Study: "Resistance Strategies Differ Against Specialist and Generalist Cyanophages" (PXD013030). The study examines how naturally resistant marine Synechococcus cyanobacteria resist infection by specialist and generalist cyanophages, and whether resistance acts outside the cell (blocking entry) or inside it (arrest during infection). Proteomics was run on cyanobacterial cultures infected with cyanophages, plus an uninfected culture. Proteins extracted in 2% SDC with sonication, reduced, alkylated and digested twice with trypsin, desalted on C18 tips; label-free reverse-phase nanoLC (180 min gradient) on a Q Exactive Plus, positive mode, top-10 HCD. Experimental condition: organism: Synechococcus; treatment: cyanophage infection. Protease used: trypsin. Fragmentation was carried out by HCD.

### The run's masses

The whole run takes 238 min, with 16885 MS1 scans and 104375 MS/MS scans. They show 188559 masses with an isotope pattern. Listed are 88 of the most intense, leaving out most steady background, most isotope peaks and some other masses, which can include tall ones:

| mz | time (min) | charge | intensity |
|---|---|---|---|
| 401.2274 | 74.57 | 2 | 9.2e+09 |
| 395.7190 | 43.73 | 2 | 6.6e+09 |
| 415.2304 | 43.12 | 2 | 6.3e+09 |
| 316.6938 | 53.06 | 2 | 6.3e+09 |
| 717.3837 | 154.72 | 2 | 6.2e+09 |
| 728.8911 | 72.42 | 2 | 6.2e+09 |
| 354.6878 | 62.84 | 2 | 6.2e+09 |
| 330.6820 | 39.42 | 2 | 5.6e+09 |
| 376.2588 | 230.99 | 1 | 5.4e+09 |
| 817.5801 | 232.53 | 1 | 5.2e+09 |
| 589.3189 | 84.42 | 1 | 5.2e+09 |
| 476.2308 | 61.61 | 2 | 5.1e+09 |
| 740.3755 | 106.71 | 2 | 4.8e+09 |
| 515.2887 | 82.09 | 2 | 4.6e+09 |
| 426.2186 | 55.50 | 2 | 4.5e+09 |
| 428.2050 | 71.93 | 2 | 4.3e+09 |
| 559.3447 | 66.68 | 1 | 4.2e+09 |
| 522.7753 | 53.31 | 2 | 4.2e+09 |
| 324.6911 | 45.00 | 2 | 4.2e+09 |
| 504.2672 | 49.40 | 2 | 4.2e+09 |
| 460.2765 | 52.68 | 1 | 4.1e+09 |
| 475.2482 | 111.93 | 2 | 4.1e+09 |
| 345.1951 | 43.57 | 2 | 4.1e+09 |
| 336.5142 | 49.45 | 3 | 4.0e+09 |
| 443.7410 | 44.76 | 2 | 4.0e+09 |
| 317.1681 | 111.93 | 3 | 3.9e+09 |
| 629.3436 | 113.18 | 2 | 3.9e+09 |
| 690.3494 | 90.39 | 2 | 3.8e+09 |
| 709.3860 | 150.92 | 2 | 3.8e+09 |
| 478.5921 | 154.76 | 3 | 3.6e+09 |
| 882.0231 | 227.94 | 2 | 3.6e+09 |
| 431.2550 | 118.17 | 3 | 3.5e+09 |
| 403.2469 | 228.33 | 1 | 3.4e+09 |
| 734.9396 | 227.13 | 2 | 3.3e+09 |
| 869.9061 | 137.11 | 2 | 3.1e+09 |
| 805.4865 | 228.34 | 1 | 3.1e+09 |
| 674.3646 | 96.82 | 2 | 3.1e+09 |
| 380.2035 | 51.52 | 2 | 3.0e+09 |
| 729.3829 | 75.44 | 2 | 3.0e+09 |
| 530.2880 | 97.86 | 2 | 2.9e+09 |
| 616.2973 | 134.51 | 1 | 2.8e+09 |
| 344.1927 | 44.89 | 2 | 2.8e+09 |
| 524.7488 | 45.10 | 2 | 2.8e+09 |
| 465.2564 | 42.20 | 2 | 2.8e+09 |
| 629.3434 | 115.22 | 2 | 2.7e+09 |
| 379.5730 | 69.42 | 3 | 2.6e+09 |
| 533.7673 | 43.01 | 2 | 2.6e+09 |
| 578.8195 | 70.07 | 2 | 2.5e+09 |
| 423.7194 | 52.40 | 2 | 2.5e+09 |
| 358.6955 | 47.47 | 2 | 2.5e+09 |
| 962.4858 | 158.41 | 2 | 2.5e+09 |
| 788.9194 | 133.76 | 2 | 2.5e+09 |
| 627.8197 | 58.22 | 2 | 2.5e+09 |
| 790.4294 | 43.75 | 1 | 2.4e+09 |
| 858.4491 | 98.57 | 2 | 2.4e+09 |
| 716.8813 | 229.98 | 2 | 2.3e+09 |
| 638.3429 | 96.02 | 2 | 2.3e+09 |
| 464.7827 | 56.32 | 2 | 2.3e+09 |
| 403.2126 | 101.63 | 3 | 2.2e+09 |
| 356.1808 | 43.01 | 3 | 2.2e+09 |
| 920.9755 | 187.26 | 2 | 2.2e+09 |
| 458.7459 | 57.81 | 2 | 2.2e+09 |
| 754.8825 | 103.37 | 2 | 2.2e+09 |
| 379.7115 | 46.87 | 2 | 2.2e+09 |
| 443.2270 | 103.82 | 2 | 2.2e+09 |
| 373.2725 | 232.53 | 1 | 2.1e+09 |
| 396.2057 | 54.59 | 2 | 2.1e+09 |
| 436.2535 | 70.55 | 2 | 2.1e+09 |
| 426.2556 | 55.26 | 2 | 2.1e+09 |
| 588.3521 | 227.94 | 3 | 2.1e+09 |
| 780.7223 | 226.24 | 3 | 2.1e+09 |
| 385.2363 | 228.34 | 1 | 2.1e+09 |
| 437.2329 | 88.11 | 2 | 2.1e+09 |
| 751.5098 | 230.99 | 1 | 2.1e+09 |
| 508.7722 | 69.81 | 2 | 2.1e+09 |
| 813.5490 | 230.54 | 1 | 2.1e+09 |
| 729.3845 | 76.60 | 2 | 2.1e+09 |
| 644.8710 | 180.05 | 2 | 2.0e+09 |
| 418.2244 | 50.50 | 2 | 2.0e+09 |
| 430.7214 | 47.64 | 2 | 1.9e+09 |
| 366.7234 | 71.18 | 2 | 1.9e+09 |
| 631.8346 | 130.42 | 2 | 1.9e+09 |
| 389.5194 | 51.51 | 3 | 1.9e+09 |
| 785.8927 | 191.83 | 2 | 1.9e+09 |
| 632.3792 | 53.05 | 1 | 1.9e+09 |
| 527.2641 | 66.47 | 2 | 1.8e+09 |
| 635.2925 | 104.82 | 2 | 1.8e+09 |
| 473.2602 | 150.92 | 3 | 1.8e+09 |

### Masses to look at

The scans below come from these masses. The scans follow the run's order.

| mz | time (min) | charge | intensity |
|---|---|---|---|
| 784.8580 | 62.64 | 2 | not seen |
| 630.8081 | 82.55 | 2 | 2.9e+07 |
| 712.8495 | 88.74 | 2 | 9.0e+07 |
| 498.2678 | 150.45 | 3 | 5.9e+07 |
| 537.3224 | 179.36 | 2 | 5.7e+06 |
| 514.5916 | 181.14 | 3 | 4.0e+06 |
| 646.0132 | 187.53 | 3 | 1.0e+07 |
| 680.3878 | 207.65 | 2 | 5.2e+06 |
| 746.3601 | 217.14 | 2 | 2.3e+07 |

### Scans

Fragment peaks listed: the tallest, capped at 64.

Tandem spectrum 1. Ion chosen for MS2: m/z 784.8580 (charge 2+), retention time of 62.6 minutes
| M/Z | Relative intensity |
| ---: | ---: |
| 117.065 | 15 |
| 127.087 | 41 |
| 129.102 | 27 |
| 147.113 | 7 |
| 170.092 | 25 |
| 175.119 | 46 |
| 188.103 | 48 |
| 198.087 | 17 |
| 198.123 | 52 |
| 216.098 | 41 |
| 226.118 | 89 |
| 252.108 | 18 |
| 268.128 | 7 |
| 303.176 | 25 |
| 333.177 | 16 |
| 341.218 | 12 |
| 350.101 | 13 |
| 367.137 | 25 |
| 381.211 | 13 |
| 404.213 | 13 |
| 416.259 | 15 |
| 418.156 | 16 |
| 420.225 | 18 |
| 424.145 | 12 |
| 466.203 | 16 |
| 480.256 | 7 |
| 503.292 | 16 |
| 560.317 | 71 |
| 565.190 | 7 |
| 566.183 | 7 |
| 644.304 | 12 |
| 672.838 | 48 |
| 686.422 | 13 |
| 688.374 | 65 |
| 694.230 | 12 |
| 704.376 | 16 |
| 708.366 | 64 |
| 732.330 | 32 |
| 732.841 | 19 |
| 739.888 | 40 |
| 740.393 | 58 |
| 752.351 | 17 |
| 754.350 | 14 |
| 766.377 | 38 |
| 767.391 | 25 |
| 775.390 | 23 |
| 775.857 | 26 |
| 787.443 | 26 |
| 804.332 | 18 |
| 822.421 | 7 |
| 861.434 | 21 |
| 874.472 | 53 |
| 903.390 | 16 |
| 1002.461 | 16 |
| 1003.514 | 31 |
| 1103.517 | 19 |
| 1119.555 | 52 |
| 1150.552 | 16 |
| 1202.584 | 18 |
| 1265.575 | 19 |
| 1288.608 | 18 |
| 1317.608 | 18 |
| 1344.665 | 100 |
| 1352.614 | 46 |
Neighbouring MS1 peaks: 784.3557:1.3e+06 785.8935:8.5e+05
Best match: GH[Carbamidomethyl]DVTVVC[Carbamidomethyl]PDQER (prob. 35%); or [Carbamidomethyl]-GHDVTVVC[Carbamidomethyl]PDQER (prob. 35%); or none of these (prob. 30%)
Localization is not certain.
Marked peaks, assuming the first:
mz,ion
175.119,y1
252.108,b2
367.137,b3
466.203,b4
644.304,y5
775.857,parent-18^2
804.332,y6
903.390,y7
1002.461,y8
1103.517,y9
1202.584,y10
1265.575,b11
1317.608,y11

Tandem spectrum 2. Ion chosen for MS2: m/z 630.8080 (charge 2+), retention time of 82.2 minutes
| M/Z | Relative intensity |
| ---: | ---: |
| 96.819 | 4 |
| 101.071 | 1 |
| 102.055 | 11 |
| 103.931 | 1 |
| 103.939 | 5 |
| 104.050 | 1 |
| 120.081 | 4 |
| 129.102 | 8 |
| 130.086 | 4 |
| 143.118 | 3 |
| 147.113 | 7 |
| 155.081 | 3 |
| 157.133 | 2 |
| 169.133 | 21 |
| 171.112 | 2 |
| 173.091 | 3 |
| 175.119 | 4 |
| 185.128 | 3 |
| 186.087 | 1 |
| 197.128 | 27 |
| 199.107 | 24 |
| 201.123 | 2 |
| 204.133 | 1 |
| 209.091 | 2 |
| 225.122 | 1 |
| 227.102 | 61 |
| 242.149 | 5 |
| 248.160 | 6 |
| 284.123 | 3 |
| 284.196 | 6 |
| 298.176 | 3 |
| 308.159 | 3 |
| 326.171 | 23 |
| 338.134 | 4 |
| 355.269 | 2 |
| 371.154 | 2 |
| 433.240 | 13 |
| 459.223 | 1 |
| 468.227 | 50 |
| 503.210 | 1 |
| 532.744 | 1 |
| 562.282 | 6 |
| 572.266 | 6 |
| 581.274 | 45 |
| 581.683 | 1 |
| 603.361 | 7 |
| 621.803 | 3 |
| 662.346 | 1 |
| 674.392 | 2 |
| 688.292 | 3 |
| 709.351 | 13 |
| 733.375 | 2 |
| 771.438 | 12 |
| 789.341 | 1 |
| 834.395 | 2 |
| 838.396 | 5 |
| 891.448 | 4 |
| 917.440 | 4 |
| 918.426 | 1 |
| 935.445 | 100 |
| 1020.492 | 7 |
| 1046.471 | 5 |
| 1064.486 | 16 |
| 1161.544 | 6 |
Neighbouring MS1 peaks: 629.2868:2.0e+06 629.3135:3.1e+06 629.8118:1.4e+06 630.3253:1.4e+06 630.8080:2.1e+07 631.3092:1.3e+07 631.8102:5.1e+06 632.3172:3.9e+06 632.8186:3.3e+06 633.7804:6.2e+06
Best match: VPEPEFEGQTK (prob. 99%)
Marked peaks:
mz,ion
101.071,immonium Q
102.055,immonium E
120.081,immonium F
129.102,y1-18
130.086,y1-17
147.113,y1
169.133,a2
186.087,internal-GQ
197.128,b2
199.107,internal-PE-28
209.091,internal-PE-18
227.102,internal-PE
248.160,y2
298.176,a3
308.159,b3-18
326.171,b3
433.240,y4
459.223,y8-18^2
468.227,y8^2
503.210,internal-EPEF
532.744,y9^2
562.282,y5
572.266,y10-18^2
581.274,y10^2
621.803,parent-18^2
688.292,internal-PEFEGQ
709.351,y6
838.396,y7
917.440,y8-18
918.426,y8-17
935.445,y8
1046.471,y9-18
1064.486,y9
1161.544,y10

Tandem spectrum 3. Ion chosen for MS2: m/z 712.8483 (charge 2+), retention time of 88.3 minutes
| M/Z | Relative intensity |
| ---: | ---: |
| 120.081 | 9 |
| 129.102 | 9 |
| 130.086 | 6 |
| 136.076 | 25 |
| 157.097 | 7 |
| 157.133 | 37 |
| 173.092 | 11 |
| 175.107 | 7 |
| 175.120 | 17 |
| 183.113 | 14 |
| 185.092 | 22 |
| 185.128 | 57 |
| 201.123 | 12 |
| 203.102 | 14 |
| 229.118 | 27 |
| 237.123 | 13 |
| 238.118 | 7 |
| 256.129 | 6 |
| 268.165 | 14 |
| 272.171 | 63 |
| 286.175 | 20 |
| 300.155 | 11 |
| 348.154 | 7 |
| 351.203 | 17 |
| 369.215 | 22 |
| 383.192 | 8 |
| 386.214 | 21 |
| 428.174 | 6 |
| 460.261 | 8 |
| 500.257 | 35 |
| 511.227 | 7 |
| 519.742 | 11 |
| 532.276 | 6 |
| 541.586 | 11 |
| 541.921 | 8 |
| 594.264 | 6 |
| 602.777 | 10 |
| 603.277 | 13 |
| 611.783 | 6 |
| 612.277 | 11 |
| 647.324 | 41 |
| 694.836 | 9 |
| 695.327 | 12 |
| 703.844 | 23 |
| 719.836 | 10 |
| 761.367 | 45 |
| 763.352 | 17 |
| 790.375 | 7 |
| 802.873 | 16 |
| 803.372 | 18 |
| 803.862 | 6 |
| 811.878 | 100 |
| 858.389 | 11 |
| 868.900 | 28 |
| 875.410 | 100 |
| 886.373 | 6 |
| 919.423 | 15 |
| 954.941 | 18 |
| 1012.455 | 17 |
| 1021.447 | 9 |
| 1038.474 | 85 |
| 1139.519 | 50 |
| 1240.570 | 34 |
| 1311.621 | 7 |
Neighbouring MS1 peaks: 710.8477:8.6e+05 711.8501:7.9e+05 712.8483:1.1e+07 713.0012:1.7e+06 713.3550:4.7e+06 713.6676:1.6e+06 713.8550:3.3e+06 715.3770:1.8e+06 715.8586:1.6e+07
Best match: LATTYNNFNNPR (prob. 99%)
Marked peaks:
mz,ion
120.081,immonium F
136.076,immonium Y
157.133,a2
173.092,internal-AT
175.107,internal-TT-28
175.120,y1
185.092,internal-TT-18
185.128,b2
203.102,internal-TT
268.165,b3-18
272.171,y2
286.175,b3
369.215,b4-18
386.214,y3
500.257,y4
511.227,y8-17^2
519.742,y8^2
532.276,b5-18
611.783,y10-18^2
612.277,y10-17^2
647.324,y5
703.844,parent-18^2
761.367,y6
858.389,y7-17
875.410,y7
1021.447,y8-17
1038.474,y8
1139.519,y9
1240.570,y10

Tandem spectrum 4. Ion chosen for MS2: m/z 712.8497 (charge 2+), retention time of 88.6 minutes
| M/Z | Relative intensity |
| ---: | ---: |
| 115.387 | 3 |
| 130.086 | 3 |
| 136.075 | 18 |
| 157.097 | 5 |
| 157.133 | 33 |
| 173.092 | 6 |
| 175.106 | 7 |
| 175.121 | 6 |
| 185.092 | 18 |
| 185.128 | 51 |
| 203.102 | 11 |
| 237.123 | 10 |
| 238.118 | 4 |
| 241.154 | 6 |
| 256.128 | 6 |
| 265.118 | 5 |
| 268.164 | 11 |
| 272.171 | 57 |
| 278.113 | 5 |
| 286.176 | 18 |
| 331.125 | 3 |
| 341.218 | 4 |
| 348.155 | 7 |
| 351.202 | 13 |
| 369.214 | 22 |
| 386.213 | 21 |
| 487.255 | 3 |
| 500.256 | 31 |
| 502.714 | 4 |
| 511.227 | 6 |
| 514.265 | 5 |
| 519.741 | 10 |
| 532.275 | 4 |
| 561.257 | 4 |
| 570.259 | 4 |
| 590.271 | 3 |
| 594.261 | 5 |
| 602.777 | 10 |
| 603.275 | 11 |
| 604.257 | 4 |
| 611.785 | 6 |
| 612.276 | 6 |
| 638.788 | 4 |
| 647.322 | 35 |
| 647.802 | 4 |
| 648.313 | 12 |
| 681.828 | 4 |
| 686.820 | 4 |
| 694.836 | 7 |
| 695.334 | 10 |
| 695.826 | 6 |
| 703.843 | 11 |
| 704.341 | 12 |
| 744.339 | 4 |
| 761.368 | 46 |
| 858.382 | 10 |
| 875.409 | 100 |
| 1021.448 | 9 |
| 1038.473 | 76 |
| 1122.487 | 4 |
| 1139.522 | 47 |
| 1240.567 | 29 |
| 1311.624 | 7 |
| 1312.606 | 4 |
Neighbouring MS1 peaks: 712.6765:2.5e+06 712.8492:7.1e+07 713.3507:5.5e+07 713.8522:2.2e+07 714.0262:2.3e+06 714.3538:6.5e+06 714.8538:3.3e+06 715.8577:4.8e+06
The same precursor as scan 3 and at about the same time. The peaks in common include scan 3's y4, y5, y6, y7, y8, y8^2, y9 and y10.
Best match: LATTYNNFNNPR (prob. 99%)
Marked peaks:
mz,ion
136.075,immonium Y
157.133,a2
173.092,internal-AT
175.106,internal-TT-28
175.121,y1
185.092,internal-TT-18
185.128,b2
203.102,internal-TT
237.123,internal-TY-28
265.118,internal-TY
268.164,b3-18
272.171,y2
278.113,internal-YN
286.176,b3
369.214,b4-18
386.213,y3
500.256,y4
511.227,y8-17^2
519.741,y8^2
532.275,b5-18
561.257,y9-18^2
570.259,y9^2
611.785,y10-18^2
612.276,y10-17^2
647.322,y5
703.843,parent-18^2
704.341,parent-17^2
744.339,y6-17
761.368,y6
858.382,y7-17
875.409,y7
1021.448,y8-17
1038.473,y8
1122.487,y9-17
1139.522,y9
1240.567,y10

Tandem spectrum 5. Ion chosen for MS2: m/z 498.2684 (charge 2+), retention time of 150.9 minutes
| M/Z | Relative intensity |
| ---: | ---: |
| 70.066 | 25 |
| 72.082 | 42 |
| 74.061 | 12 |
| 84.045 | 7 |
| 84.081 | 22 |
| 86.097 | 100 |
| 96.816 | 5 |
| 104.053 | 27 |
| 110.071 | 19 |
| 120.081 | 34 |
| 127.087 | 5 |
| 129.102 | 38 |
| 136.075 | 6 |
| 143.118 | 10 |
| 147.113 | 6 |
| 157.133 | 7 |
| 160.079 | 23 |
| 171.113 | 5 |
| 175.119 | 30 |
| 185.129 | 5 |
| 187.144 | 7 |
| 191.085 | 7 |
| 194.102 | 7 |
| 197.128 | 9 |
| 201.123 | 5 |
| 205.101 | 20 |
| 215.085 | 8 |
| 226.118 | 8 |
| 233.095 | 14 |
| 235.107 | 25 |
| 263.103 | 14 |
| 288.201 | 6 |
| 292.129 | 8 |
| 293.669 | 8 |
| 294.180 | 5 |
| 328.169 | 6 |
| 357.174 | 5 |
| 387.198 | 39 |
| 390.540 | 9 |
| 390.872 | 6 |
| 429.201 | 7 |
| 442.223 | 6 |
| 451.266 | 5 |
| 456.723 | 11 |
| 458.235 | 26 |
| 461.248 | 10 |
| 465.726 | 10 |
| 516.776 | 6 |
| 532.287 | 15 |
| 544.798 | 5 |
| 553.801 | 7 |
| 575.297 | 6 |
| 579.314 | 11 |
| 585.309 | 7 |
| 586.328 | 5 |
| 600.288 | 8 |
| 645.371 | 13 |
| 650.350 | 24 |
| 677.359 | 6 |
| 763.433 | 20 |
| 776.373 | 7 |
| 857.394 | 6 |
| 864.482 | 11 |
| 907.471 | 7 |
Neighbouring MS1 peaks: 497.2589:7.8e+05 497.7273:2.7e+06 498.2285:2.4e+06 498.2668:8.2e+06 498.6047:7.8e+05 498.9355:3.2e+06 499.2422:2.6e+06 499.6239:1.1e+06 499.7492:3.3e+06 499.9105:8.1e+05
Best match: MTIAGDLFK (prob. 90%)
Marked peaks:
mz,ion
74.061,immonium T
84.081,immonium K-17
86.097,immonium L/I
104.053,immonium M
120.081,immonium F
129.102,y1-18
147.113,y1
205.101,a2
215.085,b2-18
233.095,b2
294.180,y2
328.169,b3-18
357.174,internal-IAGD
579.314,y5
650.350,y6
763.433,y7
864.482,y8

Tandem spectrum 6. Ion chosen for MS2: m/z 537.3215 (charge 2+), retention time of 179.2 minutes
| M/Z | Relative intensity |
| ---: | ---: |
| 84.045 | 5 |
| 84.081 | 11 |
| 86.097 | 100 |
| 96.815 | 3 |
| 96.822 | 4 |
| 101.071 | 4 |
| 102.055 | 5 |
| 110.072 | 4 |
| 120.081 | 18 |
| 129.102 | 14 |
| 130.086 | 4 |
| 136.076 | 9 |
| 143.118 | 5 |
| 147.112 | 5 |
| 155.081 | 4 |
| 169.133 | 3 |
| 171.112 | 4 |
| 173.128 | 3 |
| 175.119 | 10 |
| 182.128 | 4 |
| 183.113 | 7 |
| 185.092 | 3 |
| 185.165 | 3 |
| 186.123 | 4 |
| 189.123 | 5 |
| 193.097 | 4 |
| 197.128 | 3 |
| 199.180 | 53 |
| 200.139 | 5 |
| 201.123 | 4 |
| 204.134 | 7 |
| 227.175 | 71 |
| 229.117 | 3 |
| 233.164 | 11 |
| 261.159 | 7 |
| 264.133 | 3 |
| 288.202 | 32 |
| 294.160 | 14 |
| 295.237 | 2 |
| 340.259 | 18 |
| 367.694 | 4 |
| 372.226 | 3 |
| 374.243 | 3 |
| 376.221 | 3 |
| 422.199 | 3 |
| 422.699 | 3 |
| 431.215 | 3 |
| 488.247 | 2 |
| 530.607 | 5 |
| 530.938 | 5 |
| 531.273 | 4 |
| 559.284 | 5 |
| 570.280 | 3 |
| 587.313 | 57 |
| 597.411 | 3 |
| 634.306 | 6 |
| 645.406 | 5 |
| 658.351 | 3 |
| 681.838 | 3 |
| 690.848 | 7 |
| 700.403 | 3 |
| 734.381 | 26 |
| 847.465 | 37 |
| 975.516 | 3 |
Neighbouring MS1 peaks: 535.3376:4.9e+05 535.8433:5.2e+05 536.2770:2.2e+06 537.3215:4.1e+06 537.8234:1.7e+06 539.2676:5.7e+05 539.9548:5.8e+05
Best match: LLLFPSDLR (prob. 99%)
Marked peaks:
mz,ion
86.097,immonium L/I
120.081,immonium F
175.119,y1
185.092,internal-PS
199.180,a2
201.123,internal-DL-28
227.175,b2
229.117,internal-DL
233.164,internal-LF-28
261.159,internal-LF
288.202,y2
294.160,y5^2
340.259,b3
367.694,y6^2
374.243,internal-LLF
587.313,y5
734.381,y6
847.465,y7

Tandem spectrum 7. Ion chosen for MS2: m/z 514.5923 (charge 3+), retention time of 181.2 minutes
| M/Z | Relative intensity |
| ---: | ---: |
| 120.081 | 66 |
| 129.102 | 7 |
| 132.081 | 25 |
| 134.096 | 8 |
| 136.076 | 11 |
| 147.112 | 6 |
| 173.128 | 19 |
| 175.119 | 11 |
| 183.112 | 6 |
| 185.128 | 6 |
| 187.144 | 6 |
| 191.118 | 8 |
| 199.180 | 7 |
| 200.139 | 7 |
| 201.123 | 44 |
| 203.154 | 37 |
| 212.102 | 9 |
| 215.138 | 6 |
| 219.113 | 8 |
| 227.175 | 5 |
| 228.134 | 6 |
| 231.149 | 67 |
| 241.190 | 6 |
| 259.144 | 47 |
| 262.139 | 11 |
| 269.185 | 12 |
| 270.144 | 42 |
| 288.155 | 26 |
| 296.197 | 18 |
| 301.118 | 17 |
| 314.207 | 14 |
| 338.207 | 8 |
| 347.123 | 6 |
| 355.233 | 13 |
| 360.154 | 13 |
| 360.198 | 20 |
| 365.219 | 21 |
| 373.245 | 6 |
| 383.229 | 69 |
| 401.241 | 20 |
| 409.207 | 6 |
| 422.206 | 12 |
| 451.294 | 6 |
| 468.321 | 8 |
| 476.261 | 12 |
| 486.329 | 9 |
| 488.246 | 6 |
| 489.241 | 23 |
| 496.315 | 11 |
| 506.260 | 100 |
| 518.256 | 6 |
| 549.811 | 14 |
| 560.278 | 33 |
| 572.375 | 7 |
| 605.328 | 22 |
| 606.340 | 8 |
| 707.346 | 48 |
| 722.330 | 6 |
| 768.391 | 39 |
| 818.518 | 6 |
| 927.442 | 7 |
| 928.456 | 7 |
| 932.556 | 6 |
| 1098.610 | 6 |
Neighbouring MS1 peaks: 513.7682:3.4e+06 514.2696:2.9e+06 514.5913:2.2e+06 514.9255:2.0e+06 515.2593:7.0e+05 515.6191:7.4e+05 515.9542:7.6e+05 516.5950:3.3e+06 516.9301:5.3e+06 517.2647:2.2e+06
Best match: SSLAFDTIFAEGQR (prob. 98%)
Marked peaks:
mz,ion
120.081,immonium F
175.119,y1
270.144,b3-18
288.155,b3
360.198,y3
488.246,b5-18
489.241,y4
506.260,b5
560.278,y5
707.346,y6
722.330,b7

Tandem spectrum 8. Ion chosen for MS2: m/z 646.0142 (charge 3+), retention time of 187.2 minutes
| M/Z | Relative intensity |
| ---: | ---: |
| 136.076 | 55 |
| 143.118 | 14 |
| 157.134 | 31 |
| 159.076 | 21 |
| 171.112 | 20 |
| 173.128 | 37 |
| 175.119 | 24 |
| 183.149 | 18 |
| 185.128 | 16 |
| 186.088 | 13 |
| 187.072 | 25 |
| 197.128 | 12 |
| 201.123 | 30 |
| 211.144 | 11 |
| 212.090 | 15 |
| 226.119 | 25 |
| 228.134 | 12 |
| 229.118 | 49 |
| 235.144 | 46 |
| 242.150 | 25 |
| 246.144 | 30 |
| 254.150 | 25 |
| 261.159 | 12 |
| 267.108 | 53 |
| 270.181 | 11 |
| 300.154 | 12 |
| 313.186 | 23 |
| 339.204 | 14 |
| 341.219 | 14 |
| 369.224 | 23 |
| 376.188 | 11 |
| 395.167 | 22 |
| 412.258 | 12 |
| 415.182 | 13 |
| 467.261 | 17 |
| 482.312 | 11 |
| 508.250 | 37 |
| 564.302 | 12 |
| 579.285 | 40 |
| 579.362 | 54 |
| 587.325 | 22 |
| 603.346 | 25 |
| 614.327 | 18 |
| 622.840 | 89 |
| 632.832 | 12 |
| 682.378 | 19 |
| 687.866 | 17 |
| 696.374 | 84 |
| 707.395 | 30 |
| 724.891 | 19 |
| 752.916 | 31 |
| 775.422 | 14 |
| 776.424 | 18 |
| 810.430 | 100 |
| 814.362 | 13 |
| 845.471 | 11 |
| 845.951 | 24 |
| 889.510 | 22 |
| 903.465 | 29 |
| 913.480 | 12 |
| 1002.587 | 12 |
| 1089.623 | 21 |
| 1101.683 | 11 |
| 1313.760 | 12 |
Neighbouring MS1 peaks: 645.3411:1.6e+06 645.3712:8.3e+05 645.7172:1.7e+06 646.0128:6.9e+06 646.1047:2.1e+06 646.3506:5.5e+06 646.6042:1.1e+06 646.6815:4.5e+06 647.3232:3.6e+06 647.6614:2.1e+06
Best match: HEGAIAKPQLQAFLDANL (prob. 99%)
Marked peaks:
mz,ion
157.134,internal-AI-28
159.076,internal-EG-28
185.128,internal-AI
186.088,internal-AN
187.072,internal-EG
226.119,internal-PQ
228.134,y2-18
229.118,y2-17
242.150,internal-QL
246.144,y2
261.159,internal-FL
267.108,b2
300.154,y3-17
313.186,internal-LQA
339.204,internal-PQL
376.188,internal-FLD
395.167,b4
415.182,y4-17
467.261,internal-PQLQ
508.250,b5
579.285,b6
587.325,b11^2
614.327,b12-17^2
622.840,b12^2
687.866,b13-17^2
696.374,b13^2
752.916,b14^2
810.430,b15^2
845.951,b16^2

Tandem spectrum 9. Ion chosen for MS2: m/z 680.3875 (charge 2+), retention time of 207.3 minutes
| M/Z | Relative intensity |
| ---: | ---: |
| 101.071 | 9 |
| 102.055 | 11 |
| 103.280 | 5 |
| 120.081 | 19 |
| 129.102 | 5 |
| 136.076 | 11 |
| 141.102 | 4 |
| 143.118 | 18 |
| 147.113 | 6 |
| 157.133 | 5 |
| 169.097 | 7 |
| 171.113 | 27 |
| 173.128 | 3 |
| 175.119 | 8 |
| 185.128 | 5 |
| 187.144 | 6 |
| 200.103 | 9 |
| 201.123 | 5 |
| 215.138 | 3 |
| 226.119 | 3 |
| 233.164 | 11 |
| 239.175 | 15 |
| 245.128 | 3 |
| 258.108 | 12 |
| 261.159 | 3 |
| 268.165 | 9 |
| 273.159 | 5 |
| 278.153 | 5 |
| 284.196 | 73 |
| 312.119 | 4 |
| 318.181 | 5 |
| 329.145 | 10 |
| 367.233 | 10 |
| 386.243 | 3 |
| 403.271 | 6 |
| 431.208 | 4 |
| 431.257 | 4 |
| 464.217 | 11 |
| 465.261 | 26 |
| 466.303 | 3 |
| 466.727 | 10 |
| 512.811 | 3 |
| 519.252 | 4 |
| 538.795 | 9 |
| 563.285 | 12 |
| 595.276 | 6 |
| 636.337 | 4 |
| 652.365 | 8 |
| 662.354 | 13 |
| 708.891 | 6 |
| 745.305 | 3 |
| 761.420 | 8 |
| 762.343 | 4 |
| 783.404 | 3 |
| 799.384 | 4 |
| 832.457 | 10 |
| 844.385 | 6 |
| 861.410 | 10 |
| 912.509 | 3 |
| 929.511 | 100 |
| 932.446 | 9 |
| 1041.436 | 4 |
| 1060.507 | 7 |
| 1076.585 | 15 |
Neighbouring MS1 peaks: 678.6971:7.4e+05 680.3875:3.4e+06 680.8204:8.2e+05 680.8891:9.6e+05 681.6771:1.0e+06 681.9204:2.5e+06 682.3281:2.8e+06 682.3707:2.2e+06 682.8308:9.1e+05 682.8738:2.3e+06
Best match: GLLFPAVVVGEMK (prob. 99%)
Marked peaks:
mz,ion
102.055,immonium E
120.081,immonium F
129.102,y1-18
141.102,internal-PA-28
143.118,a2
147.113,y1
169.097,internal-PA
171.113,b2
233.164,internal-LF-28
245.128,internal-FP
261.159,internal-LF
268.165,internal-PAV
278.153,y2
284.196,b3
367.233,internal-PAVV
464.217,y4
465.261,y9^2
466.303,internal-PAVVV
538.795,y10^2
563.285,y5
662.354,y6
761.420,y7
832.457,y8
929.511,y9
1076.585,y10

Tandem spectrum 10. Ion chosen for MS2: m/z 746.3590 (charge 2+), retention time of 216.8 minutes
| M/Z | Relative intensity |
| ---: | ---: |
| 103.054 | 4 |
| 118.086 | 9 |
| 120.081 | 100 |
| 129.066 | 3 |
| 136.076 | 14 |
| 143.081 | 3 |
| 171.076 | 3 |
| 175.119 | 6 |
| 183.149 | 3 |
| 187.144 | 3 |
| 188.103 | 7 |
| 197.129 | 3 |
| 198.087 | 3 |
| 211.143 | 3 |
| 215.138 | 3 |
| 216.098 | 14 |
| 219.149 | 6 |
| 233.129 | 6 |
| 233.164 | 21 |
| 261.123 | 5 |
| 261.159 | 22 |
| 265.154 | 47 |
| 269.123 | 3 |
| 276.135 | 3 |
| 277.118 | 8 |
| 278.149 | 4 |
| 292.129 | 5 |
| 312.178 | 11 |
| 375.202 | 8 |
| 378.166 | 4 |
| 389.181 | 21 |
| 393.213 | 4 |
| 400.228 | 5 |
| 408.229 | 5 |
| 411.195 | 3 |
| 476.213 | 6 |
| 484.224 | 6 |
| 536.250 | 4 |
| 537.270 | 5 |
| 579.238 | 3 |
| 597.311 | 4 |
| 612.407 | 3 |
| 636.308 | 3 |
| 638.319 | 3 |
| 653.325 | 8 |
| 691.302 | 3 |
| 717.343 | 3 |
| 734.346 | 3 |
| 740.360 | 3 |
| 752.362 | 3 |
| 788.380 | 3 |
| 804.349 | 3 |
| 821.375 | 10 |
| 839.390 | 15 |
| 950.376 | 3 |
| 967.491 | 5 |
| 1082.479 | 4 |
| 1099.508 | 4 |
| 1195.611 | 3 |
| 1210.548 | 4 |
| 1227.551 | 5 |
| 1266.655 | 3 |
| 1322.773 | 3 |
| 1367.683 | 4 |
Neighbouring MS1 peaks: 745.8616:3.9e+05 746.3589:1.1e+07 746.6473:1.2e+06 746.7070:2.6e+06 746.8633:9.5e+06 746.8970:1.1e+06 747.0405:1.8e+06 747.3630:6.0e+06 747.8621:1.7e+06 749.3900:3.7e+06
Best match: LFFETNSPYQFV (prob. 99%)
Marked peaks:
mz,ion
118.086,y1
120.081,immonium F
136.076,immonium Y
188.103,internal-TN-28
198.087,internal-TN-18
216.098,internal-TN
233.129,internal-PY-28
233.164,a2
261.123,internal-PY
261.159,b2
265.154,y2
276.135,internal-QF
277.118,internal-FE
292.129,internal-YQ
375.202,y3-18
378.166,internal-FET
389.181,internal-PYQ
393.213,y3
408.229,b3
476.213,internal-SPYQ
536.250,internal-PYQF
537.270,b4
636.308,y5-17
638.319,b5
653.325,y5
734.346,b6-18
740.360,y6
752.362,b6
821.375,b7-18
839.390,b7
1082.479,b9-17
1099.508,b9
1210.548,b10-17
1227.551,b10

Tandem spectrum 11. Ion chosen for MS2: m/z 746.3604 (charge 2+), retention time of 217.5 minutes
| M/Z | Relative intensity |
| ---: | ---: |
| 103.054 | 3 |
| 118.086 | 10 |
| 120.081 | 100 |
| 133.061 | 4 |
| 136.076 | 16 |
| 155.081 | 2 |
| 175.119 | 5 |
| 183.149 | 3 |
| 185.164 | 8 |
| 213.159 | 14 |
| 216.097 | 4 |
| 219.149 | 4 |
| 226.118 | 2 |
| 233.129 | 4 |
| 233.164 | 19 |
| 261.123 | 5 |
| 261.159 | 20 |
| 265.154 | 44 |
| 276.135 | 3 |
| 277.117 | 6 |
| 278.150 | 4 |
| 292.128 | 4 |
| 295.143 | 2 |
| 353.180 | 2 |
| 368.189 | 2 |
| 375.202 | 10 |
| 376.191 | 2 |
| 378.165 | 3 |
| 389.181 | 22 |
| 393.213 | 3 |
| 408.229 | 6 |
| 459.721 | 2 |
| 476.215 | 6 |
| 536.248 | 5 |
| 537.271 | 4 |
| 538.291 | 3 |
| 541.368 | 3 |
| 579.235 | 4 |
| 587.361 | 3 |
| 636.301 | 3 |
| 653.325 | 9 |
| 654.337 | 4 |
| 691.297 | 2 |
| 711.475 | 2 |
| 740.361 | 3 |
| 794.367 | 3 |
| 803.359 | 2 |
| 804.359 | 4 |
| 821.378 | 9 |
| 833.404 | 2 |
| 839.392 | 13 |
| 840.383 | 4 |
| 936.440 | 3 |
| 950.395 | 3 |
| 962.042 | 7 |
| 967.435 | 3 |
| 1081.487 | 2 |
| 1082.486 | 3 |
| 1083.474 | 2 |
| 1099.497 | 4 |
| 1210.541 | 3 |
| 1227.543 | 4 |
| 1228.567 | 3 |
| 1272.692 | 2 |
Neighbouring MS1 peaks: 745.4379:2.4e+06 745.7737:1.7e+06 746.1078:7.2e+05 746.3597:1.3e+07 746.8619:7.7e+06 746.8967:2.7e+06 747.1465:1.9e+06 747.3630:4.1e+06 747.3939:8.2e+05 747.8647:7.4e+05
The same precursor as scan 10. Recurring here: that scan's b4, b7, b9, y1, y2, y3, y5 and y6.
Best match: LFFETNSPYQFV (prob. 99%)
Marked peaks:
mz,ion
118.086,y1
120.081,immonium F
136.076,immonium Y
216.097,internal-TN
233.129,internal-PY-28
233.164,a2
261.123,internal-PY
261.159,b2
265.154,y2
276.135,internal-QF
277.117,internal-FE
292.128,internal-YQ
295.143,internal-FF
375.202,y3-18
376.191,y3-17
378.165,internal-FET
389.181,internal-PYQ
393.213,y3
408.229,b3
476.215,internal-SPYQ
536.248,internal-PYQF
537.271,b4
636.301,y5-17
653.325,y5
740.361,y6
821.378,b7-18
839.392,b7
936.440,b8
1081.487,b9-18
1082.486,b9-17
1099.497,b9
1210.541,b10-17

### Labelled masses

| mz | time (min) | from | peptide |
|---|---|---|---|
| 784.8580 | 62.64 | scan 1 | GH[Carbamidomethyl]DVTVVC[Carbamidomethyl]PDQER (only a guess) |
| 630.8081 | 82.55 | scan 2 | VPEPEFEGQTK |
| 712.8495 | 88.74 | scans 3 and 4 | LATTYNNFNNPR |
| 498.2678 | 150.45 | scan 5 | MTIAGDLFK |
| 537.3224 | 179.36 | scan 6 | LLLFPSDLR |
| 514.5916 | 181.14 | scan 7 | SSLAFDTIFAEGQR |
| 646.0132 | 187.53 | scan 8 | HEGAIAKPQLQAFLDANL |
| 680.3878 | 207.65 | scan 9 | GLLFPAVVVGEMK |
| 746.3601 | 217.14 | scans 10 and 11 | LFFETNSPYQFV |